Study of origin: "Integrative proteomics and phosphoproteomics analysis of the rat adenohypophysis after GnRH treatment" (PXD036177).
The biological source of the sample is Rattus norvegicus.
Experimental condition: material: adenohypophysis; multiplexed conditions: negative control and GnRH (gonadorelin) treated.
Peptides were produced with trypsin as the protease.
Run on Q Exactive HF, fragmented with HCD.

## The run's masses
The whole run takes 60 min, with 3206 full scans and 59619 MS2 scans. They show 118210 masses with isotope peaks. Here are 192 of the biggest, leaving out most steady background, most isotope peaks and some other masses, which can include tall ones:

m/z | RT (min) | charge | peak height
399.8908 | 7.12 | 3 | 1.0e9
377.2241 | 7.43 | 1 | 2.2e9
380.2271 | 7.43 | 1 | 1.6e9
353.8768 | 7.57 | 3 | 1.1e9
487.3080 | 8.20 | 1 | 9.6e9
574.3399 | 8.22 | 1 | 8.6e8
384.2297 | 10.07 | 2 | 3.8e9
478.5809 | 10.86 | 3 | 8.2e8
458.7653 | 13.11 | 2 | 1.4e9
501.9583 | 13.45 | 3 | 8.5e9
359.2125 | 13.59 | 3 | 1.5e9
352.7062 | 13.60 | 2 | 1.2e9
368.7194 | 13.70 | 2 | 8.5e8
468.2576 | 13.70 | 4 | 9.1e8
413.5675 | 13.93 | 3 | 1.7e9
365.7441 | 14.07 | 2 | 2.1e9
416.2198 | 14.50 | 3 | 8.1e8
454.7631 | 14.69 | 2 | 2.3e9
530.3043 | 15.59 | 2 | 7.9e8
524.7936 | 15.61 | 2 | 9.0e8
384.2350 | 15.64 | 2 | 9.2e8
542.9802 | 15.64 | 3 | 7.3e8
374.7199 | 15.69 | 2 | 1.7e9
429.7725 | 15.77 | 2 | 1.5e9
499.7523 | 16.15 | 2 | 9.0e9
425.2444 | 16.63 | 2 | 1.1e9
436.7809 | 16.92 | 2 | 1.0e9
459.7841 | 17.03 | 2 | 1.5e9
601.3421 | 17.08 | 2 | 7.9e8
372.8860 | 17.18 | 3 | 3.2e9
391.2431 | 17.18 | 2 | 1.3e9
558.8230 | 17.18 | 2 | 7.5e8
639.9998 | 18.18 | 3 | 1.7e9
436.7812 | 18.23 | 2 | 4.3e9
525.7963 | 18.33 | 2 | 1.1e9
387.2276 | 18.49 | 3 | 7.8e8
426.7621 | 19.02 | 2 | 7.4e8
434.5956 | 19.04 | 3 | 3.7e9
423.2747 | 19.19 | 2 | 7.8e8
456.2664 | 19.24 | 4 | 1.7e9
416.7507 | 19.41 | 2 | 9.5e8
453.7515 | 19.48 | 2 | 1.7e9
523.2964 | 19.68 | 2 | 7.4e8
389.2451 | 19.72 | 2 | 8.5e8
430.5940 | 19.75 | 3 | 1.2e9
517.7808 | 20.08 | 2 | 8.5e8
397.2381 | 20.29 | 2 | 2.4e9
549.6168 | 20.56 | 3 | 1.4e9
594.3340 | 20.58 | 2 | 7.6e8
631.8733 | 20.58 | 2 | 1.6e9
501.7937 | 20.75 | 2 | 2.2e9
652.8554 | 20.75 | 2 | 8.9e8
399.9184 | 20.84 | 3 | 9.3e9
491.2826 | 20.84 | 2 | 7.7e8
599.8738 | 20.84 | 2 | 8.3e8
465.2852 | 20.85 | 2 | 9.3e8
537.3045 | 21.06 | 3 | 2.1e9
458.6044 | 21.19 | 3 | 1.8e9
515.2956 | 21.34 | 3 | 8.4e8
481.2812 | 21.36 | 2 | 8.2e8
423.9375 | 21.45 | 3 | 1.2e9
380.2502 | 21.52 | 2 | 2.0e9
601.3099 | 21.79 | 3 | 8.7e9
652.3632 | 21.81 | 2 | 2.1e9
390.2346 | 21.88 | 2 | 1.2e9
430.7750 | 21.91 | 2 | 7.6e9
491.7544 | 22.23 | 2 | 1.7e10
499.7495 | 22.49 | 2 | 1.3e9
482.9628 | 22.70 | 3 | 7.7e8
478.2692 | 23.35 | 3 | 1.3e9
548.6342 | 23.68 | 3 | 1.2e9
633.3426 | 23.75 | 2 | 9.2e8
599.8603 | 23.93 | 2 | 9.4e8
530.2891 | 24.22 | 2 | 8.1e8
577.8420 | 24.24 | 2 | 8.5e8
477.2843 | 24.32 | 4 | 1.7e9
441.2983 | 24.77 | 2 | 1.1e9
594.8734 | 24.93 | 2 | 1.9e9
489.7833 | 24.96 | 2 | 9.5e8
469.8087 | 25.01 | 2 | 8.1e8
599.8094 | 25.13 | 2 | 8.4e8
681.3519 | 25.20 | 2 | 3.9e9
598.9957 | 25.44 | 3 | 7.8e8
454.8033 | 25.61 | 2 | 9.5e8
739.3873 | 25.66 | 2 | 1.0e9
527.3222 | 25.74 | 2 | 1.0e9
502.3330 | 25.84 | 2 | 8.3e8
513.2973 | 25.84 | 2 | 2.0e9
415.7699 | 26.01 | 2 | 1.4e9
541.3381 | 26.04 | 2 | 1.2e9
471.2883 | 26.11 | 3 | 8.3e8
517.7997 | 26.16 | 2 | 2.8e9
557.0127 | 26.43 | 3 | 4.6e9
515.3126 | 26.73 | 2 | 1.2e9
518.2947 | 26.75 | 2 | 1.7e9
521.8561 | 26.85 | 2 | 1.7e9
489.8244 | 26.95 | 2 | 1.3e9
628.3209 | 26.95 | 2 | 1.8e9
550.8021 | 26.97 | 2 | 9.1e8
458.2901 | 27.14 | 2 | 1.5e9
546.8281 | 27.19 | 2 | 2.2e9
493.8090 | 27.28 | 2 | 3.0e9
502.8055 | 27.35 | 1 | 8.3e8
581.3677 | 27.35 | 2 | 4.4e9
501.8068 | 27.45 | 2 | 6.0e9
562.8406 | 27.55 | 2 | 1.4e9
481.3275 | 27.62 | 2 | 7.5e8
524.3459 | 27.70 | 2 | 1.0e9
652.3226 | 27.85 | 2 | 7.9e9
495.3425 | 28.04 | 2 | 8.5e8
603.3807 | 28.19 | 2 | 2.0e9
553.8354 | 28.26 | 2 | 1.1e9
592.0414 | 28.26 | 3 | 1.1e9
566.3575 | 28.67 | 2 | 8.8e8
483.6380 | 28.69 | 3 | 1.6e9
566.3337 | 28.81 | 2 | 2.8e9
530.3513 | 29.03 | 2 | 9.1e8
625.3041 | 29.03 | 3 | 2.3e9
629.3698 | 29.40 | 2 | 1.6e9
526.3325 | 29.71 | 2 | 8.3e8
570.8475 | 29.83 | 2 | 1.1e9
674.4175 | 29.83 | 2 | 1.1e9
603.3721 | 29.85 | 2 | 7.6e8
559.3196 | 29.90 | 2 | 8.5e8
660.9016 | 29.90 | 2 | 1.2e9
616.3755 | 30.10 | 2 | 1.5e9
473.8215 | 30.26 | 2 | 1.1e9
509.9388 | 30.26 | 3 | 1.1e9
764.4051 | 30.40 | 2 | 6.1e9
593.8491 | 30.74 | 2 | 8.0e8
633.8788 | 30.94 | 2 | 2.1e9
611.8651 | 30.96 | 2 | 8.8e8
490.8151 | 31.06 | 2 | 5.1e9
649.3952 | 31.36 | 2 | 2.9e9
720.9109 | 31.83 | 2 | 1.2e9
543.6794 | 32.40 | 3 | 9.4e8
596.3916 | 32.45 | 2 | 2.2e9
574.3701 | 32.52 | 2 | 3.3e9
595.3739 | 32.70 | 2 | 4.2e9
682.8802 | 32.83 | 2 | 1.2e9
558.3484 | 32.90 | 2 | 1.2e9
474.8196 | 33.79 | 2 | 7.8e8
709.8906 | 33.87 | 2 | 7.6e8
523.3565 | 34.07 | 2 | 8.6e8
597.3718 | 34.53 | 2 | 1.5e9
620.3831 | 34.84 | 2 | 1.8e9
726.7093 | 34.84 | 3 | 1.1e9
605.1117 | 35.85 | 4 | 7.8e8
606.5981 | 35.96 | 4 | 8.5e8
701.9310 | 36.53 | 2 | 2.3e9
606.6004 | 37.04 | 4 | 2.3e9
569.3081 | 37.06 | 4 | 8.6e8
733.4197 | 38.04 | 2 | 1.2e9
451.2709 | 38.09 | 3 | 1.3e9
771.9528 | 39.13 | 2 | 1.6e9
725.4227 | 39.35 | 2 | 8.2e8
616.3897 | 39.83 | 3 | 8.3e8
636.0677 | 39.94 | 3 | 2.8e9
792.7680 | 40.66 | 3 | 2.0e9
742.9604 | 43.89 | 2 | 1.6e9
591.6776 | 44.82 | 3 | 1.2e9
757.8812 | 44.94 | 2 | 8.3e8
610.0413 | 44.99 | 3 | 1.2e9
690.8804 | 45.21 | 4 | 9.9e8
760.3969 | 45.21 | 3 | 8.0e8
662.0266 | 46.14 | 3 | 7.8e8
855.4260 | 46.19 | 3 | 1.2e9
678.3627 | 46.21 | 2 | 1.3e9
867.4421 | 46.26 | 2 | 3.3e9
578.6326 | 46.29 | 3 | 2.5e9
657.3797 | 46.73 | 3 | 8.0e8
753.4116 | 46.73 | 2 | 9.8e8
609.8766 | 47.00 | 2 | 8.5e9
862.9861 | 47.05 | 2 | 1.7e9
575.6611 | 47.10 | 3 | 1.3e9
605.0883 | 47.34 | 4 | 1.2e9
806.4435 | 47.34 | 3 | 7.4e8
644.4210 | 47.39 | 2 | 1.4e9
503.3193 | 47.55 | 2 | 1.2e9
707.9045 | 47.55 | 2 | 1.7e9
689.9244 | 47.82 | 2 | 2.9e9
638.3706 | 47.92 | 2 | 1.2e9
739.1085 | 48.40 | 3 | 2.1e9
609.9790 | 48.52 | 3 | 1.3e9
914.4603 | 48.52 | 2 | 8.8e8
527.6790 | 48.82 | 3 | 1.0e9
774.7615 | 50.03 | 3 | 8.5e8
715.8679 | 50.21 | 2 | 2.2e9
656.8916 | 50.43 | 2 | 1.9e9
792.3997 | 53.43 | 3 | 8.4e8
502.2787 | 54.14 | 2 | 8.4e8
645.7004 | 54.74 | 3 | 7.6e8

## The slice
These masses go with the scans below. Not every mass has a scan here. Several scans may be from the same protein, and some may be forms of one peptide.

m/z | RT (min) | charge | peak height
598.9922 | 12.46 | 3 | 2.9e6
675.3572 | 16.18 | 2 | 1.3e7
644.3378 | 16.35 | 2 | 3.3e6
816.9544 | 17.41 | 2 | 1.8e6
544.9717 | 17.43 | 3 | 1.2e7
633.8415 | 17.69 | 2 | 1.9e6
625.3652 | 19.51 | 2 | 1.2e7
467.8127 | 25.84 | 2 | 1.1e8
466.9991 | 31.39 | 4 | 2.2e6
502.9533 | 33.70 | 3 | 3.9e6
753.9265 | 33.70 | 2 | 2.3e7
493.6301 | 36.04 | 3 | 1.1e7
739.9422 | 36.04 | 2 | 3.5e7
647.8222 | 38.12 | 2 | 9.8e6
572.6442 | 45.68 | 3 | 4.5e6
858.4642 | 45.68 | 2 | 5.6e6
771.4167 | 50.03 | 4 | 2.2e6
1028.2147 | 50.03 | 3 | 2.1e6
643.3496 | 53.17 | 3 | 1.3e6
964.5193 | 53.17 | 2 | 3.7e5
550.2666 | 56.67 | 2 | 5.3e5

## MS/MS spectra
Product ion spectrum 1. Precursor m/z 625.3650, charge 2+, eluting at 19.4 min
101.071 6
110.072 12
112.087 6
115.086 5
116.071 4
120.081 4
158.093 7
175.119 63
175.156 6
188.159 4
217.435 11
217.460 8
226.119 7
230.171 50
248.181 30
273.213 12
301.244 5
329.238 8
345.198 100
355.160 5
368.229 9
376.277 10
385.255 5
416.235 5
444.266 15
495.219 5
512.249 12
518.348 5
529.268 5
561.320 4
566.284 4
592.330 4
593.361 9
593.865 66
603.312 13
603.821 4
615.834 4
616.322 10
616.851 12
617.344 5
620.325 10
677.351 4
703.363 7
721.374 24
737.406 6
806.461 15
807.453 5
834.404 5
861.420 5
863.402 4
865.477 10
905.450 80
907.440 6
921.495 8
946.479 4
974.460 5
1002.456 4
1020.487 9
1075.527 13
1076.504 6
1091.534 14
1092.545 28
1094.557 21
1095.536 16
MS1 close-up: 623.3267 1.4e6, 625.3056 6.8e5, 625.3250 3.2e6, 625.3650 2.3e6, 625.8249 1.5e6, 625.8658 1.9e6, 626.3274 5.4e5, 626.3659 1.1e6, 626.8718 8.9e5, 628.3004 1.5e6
Best candidate: (+229.16)-VDVGHQPLR
Confidence: firm
Protein: Extended synaptotagmin 2 (Esyt2, A0ABK0L8J3)
Assignments:
m/z 101.071: Q immonium
m/z 110.072: H immonium
m/z 112.087: R-NH3 immonium
m/z 158.093: y1-NH3
m/z 175.119: y1
m/z 230.171: cleaved tag
m/z 301.244: a1
m/z 329.238: b1
m/z 368.229: y3-NH3
m/z 385.255: y3
m/z 444.266: b2
m/z 616.851: parent-NH3 2+
m/z 737.406: b5
m/z 806.461: y7
m/z 865.477: b6
m/z 921.495: y8

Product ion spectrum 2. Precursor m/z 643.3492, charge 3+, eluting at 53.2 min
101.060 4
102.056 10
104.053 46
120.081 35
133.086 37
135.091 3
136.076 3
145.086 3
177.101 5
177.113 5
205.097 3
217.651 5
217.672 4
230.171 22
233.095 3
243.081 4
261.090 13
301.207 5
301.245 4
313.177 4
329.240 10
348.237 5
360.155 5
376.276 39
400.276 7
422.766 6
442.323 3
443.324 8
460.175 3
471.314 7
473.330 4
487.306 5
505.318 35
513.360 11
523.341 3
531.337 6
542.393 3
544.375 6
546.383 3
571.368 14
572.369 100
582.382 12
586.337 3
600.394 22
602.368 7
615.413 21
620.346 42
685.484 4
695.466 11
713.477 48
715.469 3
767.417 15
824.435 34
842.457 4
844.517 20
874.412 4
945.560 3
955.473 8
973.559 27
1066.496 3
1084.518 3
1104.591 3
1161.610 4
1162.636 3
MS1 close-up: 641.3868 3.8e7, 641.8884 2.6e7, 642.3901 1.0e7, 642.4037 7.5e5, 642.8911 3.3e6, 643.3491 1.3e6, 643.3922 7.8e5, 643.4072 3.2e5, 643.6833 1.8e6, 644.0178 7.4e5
Best candidate: (+229.16)-AVISLMEMGFDEK(+229.16)
Confidence: firm
Protein: Ubiquitin-associated domain-containing protein 1 (Ubac1, Q5XIR9)
Assignments:
m/z 102.056: E immonium
m/z 104.053: M immonium
m/z 120.081: F immonium
m/z 177.101: internal GF-CO
m/z 205.097: internal GF
m/z 230.171: cleaved tag
m/z 233.095: internal ME-CO
m/z 243.081: internal ME-H2O
m/z 261.090: internal ME
m/z 301.207: b1
m/z 376.276: y1
m/z 400.276: b2
m/z 487.306: y2-H2O
m/z 505.318: y2
m/z 513.360: b3
m/z 582.382: b4-H2O
m/z 600.394: b4
m/z 620.346: y3
m/z 685.484: a5
m/z 695.466: b5-H2O
m/z 713.477: b5
m/z 767.417: y4
m/z 824.435: y5
m/z 844.517: b6
m/z 945.560: a7
m/z 955.473: y6
m/z 973.559: b7
m/z 1084.518: y7
m/z 1104.591: b8

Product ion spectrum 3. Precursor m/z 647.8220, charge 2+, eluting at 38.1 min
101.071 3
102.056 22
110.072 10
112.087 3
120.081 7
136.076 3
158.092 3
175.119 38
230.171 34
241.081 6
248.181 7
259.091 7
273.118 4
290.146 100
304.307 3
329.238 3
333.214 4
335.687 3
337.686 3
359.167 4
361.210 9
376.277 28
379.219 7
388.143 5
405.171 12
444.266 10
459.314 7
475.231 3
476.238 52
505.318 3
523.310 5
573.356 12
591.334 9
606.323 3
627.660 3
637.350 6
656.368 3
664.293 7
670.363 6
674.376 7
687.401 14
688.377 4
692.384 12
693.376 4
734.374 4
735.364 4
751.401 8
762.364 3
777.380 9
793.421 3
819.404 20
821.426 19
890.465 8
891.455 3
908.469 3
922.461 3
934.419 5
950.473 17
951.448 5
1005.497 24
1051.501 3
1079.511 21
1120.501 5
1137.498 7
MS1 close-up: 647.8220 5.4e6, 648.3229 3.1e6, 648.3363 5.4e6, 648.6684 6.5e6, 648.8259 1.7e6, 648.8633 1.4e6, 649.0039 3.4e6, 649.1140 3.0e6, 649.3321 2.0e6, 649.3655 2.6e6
Best candidate: (+229.16)-MDMGRGGWR
Confidence: tentative
Protein: Cell death-inducing DFFA-like effector c (Cidec, A0A8I6A975), if the peptide is right
Assignments:
m/z 112.087: R-NH3 immonium
m/z 158.092: y1-NH3
m/z 175.119: y1
m/z 230.171: cleaved tag
m/z 333.214: a1
m/z 361.210: b1
m/z 476.238: b2
m/z 664.293: b4
m/z 688.377: y6
m/z 819.404: y7
m/z 934.419: y8
m/z 1120.501: b8
Apparently also in the isolation window: (+229.16)-VDFTEEEINNM(+15.99)K(+229.16) (3+, m/z 648.33): y1 376.277, b2 444.266, y2 523.310, b3 591.334, y3 637.350, b4 692.384, y4 751.401, b5 821.426, b6 950.473, b7 1079.511

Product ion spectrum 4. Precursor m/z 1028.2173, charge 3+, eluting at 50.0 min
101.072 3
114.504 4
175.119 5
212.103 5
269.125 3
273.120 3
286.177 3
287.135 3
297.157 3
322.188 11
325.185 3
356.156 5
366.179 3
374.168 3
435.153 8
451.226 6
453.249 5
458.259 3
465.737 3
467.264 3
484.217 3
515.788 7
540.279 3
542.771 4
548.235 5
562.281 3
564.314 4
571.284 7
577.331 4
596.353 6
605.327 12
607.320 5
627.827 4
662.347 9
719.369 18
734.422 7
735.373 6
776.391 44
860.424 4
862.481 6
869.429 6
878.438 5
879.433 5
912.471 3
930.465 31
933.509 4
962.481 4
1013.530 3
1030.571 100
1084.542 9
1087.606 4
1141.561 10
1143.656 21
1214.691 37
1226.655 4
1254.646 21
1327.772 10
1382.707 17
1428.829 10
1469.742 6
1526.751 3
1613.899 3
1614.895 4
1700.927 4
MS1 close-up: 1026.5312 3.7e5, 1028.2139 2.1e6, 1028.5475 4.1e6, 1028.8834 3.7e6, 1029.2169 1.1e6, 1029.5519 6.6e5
Best candidate: (+229.16)-GGGGFGGGPGPGGLQSGQTIALPAQGLIEFR
Confidence: firm
Protein: Transcriptional regulator protein Pur-beta (Purb, Q68A21)
Assignments:
m/z 101.072: Q immonium
m/z 175.119: y1
m/z 212.103: internal GGP
m/z 269.125: internal GGGP
m/z 273.120: internal QSG
m/z 286.177: internal TIA
m/z 287.135: internal GQT
m/z 297.157: internal PAQ
m/z 322.188: y2
m/z 325.185: internal PGGL
m/z 366.179: internal PGPGG
m/z 374.168: internal SGQT
m/z 451.226: y3
m/z 453.249: internal PGGLQ
m/z 458.259: b4
m/z 467.264: y8 2+
m/z 515.788: y9 2+
m/z 540.279: internal PGGLQS
m/z 564.314: y4
m/z 577.331: a5
m/z 605.327: b5
m/z 662.347: b6
m/z 719.369: b7
m/z 734.422: y6
m/z 776.391: b8
m/z 862.481: y7
m/z 930.465: b10
m/z 933.509: y8
m/z 1030.571: y9
m/z 1084.542: b12
m/z 1141.561: b13
m/z 1143.656: y10
m/z 1214.691: y11
m/z 1226.655: a14
m/z 1254.646: b14
m/z 1327.772: y12
m/z 1382.707: b15
m/z 1428.829: y13
m/z 1469.742: b16
m/z 1526.751: b17
m/z 1613.899: y15
m/z 1614.895: y15 iso1
m/z 1700.927: y16

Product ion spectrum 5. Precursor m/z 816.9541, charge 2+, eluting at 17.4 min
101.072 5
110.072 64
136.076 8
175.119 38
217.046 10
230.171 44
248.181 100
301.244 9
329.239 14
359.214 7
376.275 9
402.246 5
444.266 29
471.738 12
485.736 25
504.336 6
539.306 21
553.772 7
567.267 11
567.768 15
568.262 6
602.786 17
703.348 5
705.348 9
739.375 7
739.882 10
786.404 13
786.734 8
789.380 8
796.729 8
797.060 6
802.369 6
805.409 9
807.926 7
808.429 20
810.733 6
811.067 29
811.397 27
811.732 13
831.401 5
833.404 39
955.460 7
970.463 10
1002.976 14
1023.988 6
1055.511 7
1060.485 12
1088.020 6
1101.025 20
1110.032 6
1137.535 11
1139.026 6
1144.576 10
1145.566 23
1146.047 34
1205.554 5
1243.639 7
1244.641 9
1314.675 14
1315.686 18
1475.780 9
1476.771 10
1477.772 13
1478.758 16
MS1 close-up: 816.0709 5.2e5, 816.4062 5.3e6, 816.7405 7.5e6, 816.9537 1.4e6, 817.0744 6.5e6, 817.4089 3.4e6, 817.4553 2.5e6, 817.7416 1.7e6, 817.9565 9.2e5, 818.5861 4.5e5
Best candidate: (+229.16)-ESQEQGLQQK(+229.16)
Confidence: good
Protein: Huntingtin-interacting protein 1-related protein (Hip1r, Q99PW9)
Assignments:
m/z 101.072: Q immonium
m/z 230.171: cleaved tag
m/z 359.214: b1
m/z 376.275: y1
m/z 504.336: y2
m/z 703.348: b4
m/z 831.401: b5

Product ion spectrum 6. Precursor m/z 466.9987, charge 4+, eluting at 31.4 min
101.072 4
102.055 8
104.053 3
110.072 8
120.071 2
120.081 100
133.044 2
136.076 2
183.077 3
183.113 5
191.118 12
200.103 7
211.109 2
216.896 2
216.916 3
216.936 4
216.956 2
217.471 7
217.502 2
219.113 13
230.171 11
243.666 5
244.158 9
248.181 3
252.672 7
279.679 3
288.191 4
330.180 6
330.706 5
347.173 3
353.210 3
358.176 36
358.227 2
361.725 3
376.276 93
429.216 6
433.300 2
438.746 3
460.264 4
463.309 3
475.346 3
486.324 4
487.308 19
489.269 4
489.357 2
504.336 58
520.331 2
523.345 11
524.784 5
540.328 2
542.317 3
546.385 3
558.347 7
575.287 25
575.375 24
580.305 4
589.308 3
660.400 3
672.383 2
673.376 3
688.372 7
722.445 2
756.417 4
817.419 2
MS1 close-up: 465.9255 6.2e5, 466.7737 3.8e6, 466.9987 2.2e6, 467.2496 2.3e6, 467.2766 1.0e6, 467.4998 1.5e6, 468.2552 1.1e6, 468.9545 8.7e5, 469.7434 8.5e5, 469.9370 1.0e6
Best candidate: (+229.16)-TEDLEATSEHFK(+229.16)
Confidence: firm
Protein: Vesicle-associated membrane protein 8 (Vamp8, Q9WUF4)
Assignments:
m/z 102.055: E immonium
m/z 110.072: H immonium
m/z 120.081: F immonium
m/z 230.171: cleaved tag
m/z 330.706: y3 2+
m/z 376.276: y1
m/z 438.746: y5 2+
m/z 460.264: b2
m/z 489.269: y6 2+
m/z 523.345: y2
m/z 524.784: y7 2+
m/z 575.287: b3
m/z 580.305: y8-H2O 2+
m/z 589.308: y8 2+
m/z 660.400: y3
m/z 688.372: b4
m/z 817.419: b5

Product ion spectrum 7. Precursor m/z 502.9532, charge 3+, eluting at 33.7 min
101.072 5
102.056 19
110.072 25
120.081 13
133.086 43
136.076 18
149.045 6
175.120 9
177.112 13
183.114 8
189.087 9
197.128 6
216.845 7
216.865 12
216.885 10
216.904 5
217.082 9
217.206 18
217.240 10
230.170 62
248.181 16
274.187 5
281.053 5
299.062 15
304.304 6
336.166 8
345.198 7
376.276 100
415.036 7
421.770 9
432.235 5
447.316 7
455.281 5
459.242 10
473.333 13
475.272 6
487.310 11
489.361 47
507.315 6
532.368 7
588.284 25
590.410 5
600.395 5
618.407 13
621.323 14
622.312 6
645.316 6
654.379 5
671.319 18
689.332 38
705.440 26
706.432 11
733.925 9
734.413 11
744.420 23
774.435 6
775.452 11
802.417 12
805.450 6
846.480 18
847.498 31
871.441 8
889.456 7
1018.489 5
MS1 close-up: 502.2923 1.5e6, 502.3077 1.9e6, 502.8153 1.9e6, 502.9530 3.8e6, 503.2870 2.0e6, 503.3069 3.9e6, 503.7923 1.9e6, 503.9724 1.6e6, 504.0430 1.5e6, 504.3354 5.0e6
Best candidate: (+229.16)-DNETLSELK(+229.16)
Confidence: firm
Protein: Tropomodulin 3 (Tmod3, F7F0R0)
Assignments:
m/z 102.056: E immonium
m/z 230.170: cleaved tag
m/z 345.198: b1
m/z 376.276: y1
m/z 459.242: b2
m/z 489.361: y2
m/z 588.284: b3
m/z 600.395: y3-H2O
m/z 618.407: y3
m/z 671.319: b4-H2O
m/z 689.332: b4
m/z 705.440: y4
m/z 802.417: b5
m/z 871.441: b6-H2O
m/z 889.456: b6
m/z 1018.489: b7

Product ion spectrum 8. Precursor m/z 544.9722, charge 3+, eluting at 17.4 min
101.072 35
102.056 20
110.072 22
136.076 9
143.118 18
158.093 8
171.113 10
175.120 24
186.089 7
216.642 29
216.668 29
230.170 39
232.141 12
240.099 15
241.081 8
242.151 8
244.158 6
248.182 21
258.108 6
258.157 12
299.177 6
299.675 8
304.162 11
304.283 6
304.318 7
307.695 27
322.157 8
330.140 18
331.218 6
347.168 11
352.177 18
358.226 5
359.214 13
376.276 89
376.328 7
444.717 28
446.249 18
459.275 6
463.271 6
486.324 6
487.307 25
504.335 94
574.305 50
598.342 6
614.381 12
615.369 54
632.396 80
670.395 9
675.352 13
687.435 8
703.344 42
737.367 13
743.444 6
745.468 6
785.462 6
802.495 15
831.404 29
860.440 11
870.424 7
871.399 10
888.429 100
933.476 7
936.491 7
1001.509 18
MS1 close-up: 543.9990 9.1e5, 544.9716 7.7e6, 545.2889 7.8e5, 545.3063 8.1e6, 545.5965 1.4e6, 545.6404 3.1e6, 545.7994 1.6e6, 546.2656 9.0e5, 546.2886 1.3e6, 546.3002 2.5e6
Same neutral mass as scan 5, at another charge and at about the same time. Recurring here: that scan's b1, b4, b5, y1 and y2.
Best candidate: (+229.16)-ESQEQGLQQK(+229.16)
Confidence: firm
Protein: Huntingtin-interacting protein 1-related protein (Hip1r, Q99PW9)
Assignments:
m/z 101.072: Q immonium
m/z 102.056: E immonium
m/z 143.118: internal GL-CO
m/z 158.093: internal QG-CO
m/z 171.113: internal GL
m/z 186.089: internal QG
m/z 230.170: cleaved tag
m/z 240.099: internal QE-H2O
m/z 242.151: internal LQ
m/z 244.158: y2-NH3 2+
m/z 258.108: internal QE
m/z 331.218: a1
m/z 359.214: b1
m/z 376.276: y1
m/z 446.249: b2
m/z 486.324: y2-H2O
m/z 487.307: y2-NH3
m/z 504.335: y2
m/z 574.305: b3
m/z 614.381: y3-H2O
m/z 615.369: y3-NH3
m/z 632.396: y3
m/z 675.352: a4
m/z 703.344: b4
m/z 745.468: y4
m/z 785.462: y5-NH3
m/z 802.495: y5
m/z 831.404: b5
m/z 870.424: b6-H2O
m/z 871.399: b6-NH3
m/z 888.429: b6
m/z 1001.509: b7

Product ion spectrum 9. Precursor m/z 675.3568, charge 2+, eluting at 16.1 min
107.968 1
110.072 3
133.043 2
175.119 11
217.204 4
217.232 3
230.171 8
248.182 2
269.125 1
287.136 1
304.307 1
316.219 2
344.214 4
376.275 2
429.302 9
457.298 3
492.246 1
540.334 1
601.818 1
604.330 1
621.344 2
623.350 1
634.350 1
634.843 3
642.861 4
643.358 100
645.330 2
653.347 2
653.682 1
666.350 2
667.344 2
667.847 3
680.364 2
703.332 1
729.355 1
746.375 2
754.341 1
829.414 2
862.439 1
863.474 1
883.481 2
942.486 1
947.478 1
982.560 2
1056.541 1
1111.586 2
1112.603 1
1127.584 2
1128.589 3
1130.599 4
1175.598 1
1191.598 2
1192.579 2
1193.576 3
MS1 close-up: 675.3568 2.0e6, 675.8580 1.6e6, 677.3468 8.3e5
Best candidate: (+229.16)-NIM(+15.99)TQNVER
Confidence: firm
Protein: Vesicle-associated membrane protein 8 (Vamp8, Q9WUF4)
Assignments:
m/z 175.119: y1
m/z 230.171: cleaved tag
m/z 287.136: y2-NH3
m/z 316.219: a1
m/z 344.214: b1
m/z 429.302: a2
m/z 457.298: b2
m/z 540.334: b3-CH4SO
m/z 604.330: b3
m/z 643.358: parent-CH4SO 2+
m/z 645.330: y5
m/z 666.350: parent-H2O 2+
m/z 729.355: y6-NH3
m/z 746.375: y6
m/z 829.414: y7-CH4SO
m/z 883.481: b6-CH4SO
m/z 947.478: b6
m/z 1175.598: b8

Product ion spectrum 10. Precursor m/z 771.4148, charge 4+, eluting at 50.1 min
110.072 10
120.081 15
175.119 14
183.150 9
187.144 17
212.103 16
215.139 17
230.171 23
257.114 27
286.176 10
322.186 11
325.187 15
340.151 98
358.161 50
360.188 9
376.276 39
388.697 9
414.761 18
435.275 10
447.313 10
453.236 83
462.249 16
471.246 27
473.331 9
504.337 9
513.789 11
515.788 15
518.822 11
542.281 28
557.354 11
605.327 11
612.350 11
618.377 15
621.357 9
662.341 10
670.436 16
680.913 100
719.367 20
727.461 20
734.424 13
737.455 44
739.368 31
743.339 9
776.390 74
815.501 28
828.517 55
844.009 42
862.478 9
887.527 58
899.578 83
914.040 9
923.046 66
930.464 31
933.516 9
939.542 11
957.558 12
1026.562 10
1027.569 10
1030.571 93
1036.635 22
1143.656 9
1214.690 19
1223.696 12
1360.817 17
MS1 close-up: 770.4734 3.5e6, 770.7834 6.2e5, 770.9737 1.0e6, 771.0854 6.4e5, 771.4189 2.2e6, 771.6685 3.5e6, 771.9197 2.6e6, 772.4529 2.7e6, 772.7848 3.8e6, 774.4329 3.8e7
The same neutral mass as scan 4, at another charge and at about the same time. Shared peaks include scan 4's y2, y6, y7, y8, y9, y9 2+, y10 and y11.
Best candidate: (+229.16)-GGGGFGGGPGPGGLQSGQTIALPAQGLIEFR
Confidence: good
Protein: Transcriptional regulator protein Pur-beta (Purb, Q68A21)
Assignments:
m/z 120.081: F immonium
m/z 175.119: y1
m/z 212.103: internal GGP
m/z 230.171: cleaved tag
m/z 286.176: internal TIA
m/z 322.186: y2
m/z 325.187: internal PGGL
m/z 515.788: y9 2+
m/z 605.327: b5
m/z 662.341: b6
m/z 719.367: b7
m/z 734.424: y6
m/z 776.390: b8
m/z 862.478: y7
m/z 930.464: b10
m/z 933.516: y8
m/z 1030.571: y9
m/z 1143.656: y10
m/z 1214.690: y11

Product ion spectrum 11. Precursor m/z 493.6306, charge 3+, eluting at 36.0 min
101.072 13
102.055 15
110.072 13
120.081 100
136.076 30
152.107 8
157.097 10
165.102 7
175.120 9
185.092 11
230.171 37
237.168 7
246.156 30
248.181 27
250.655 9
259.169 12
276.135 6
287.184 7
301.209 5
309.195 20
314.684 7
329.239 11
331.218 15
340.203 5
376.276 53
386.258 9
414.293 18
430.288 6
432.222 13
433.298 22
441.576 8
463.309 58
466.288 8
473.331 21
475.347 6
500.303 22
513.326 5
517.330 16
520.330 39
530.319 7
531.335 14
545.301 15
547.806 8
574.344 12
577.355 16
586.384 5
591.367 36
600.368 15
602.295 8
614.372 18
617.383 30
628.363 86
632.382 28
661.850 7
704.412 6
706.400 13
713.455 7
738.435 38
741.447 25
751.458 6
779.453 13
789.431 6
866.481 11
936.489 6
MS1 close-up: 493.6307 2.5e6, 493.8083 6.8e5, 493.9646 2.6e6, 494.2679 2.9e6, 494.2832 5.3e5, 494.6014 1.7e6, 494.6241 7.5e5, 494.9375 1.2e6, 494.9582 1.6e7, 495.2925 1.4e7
Best candidate: (+229.16)-VGNQIFQSK(+229.16)
Confidence: firm
Protein: Extended synaptotagmin 2 (Esyt2, A0ABK0L8J3)
Assignments:
m/z 101.072: Q immonium
m/z 120.081: F immonium
m/z 230.171: cleaved tag
m/z 287.184: y3-H2O 2+
m/z 329.239: b1
m/z 376.276: y1
m/z 386.258: b2
m/z 463.309: y2
m/z 500.303: b3
m/z 574.344: y3-NH3
m/z 591.367: y3
m/z 600.368: a4
m/z 628.363: b4
m/z 713.455: a5
m/z 738.435: y4
m/z 741.447: b5
Apparently also in the isolation window: (+229.16)-ALYETELADAR (3+, m/z 494.27): y1 175.120, y2 246.156, b2 414.293, y4 432.222, y5 545.301, b3 577.355, b4 706.400, b6 936.489

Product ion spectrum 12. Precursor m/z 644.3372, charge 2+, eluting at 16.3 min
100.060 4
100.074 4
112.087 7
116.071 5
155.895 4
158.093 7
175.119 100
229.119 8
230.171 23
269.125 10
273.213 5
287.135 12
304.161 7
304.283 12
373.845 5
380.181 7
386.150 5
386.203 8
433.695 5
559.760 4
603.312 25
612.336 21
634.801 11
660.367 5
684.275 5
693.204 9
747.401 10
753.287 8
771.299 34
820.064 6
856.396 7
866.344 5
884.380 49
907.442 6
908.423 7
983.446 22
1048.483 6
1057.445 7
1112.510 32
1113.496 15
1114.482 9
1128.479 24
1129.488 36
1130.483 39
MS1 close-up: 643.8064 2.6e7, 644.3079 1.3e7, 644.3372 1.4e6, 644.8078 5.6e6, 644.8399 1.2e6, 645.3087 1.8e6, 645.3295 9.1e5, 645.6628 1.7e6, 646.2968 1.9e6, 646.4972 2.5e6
Best candidate: not identified

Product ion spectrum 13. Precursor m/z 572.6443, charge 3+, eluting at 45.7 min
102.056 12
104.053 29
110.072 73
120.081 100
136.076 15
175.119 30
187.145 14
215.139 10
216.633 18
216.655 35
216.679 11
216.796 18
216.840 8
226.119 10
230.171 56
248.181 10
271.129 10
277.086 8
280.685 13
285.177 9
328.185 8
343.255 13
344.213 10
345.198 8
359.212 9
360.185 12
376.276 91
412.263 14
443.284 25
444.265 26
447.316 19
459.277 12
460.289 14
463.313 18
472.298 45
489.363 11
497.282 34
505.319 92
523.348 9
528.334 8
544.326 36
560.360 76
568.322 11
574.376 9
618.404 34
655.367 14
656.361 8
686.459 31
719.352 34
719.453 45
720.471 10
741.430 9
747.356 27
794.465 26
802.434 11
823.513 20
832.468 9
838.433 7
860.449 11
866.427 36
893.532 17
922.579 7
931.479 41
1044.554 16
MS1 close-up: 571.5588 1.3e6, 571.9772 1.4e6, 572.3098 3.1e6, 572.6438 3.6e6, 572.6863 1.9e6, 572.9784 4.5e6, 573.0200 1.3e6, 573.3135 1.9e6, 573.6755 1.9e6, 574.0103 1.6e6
Best candidate: (+229.16)-NVEM(+15.99)FMTIEK(+229.16)
Confidence: firm
Protein: SWI/SNF related, matrix associated, actin dependent regulator of chromatin, subfamily c, member 2 (Smarcc2, D4A510)
Assignments:
m/z 102.056: E immonium
m/z 104.053: M immonium
m/z 120.081: F immonium
m/z 230.171: cleaved tag
m/z 344.213: b1
m/z 376.276: y1
m/z 443.284: b2
m/z 505.319: y2
m/z 544.326: a3
m/z 618.404: y3
m/z 655.367: b4-CH4SO
m/z 719.352: b4
m/z 719.453: y4
m/z 802.434: b5-CH4SO
m/z 832.468: y5-H2O
m/z 838.433: a5
m/z 866.427: b5

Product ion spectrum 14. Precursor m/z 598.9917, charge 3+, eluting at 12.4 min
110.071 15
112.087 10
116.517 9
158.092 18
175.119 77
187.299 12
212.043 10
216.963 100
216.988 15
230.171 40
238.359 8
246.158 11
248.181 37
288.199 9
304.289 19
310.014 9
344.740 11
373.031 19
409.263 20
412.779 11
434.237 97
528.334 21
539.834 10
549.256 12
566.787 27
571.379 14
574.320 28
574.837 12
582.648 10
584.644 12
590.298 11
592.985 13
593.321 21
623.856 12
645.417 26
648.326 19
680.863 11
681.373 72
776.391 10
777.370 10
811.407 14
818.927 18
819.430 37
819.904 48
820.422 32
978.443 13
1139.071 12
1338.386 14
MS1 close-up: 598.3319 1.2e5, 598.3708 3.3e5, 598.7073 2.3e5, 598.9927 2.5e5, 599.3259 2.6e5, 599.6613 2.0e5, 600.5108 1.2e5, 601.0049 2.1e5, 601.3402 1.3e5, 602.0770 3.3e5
Best candidate: (+229.16)-K(+229.16)TENSEVDTSAR
Confidence: firm
Protein: Biorientation of chromosomes in cell division 1-like 1 (Bod1l1, M0RC54)
Assignments:
m/z 112.087: R-NH3 immonium
m/z 158.092: y1-NH3
m/z 175.119: y1
m/z 230.171: cleaved tag
m/z 246.158: y2
m/z 344.740: b2 2+
m/z 409.263: b3 2+
m/z 434.237: y4
m/z 549.256: y5
m/z 574.320: b6 2+
m/z 592.985: parent-H2O 3+
m/z 593.321: parent-NH3 3+
m/z 623.856: b7 2+
m/z 648.326: y6
m/z 681.373: b8 2+
m/z 777.370: y7
m/z 978.443: y9

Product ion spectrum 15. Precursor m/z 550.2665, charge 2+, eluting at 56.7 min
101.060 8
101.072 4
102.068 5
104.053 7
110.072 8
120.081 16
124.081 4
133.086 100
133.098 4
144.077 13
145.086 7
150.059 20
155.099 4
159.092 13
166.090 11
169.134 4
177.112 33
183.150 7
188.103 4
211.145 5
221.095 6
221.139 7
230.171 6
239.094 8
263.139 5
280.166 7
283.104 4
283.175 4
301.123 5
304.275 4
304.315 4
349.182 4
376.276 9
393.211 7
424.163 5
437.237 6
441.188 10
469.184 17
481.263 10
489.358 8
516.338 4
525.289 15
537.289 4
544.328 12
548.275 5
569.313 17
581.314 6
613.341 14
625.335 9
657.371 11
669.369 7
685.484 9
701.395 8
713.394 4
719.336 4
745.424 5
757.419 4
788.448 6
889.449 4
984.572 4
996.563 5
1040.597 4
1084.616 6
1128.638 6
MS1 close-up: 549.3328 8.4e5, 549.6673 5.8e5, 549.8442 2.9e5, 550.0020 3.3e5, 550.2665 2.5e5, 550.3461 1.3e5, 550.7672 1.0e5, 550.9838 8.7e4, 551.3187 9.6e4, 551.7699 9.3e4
Best candidate: not identified

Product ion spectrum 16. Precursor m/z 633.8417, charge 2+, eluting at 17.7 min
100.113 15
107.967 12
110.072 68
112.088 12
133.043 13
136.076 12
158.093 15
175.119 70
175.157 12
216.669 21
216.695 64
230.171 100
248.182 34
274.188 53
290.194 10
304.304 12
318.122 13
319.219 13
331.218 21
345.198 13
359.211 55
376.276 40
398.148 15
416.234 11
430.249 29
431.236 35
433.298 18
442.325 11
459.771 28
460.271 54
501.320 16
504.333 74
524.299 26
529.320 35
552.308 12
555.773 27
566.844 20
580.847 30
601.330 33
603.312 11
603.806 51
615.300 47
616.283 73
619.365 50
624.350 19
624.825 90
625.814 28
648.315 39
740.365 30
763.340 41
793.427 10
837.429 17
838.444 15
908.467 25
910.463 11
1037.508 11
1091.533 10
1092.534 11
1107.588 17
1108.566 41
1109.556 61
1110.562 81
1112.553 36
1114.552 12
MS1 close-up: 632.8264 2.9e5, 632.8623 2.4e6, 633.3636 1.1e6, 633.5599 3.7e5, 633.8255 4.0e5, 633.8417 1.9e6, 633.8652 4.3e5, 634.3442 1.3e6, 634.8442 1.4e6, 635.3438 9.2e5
Best candidate: no confident match

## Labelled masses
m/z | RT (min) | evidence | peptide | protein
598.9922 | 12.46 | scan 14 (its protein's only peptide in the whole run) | (+229.16)-K(+229.16)TENSEVDTSAR | Bod1l1 (rests on one peptide)
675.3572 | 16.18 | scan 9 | (+229.16)-NIM(+15.99)TQNVER | Vamp8
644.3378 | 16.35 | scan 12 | not assigned | -
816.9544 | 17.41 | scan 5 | (+229.16)-ESQEQGLQQK(+229.16) | Hip1r
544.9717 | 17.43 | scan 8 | (+229.16)-ESQEQGLQQK(+229.16) | Hip1r
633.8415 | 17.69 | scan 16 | not assigned | -
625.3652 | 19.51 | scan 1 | (+229.16)-VDVGHQPLR | Esyt2
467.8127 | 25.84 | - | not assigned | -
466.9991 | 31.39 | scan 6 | (+229.16)-TEDLEATSEHFK(+229.16) | Vamp8
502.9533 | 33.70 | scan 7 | (+229.16)-DNETLSELK(+229.16) | Tmod3
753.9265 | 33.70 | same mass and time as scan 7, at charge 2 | (+229.16)-DNETLSELK(+229.16) | Tmod3
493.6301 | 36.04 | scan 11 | (+229.16)-VGNQIFQSK(+229.16) | Esyt2
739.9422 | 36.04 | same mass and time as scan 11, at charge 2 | (+229.16)-VGNQIFQSK(+229.16) | Esyt2
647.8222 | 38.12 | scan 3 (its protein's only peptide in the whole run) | (+229.16)-MDMGRGGWR (uncertain) | Cidec, if the peptide is right (rests on one peptide)
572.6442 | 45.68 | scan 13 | (+229.16)-NVEM(+15.99)FMTIEK(+229.16) | Smarcc2
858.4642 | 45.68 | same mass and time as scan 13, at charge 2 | (+229.16)-NVEM(+15.99)FMTIEK(+229.16) | Smarcc2
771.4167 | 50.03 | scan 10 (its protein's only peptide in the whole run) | (+229.16)-GGGGFGGGPGPGGLQSGQTIALPAQGLIEFR | Purb (rests on one peptide)
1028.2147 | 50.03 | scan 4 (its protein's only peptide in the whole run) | (+229.16)-GGGGFGGGPGPGGLQSGQTIALPAQGLIEFR | Purb (rests on one peptide)
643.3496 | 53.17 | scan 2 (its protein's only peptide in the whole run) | (+229.16)-AVISLMEMGFDEK(+229.16) | Ubac1 (rests on one peptide)
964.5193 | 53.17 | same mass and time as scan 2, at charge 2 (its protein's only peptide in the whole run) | (+229.16)-AVISLMEMGFDEK(+229.16) | Ubac1 (rests on one peptide)
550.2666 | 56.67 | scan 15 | not assigned | -

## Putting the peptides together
- Scans 1 and 11: 2 peptides of Extended synaptotagmin 2 (Esyt2, A0ABK0L8J3). These scans cover residues 164-172 and 344-352 of its 900 residues.
- Scans 6 and 9: 2 peptides of Vesicle-associated membrane protein 8 (Vamp8, Q9WUF4). These scans cover residues 24-32 and 47-58 of its 100 residues.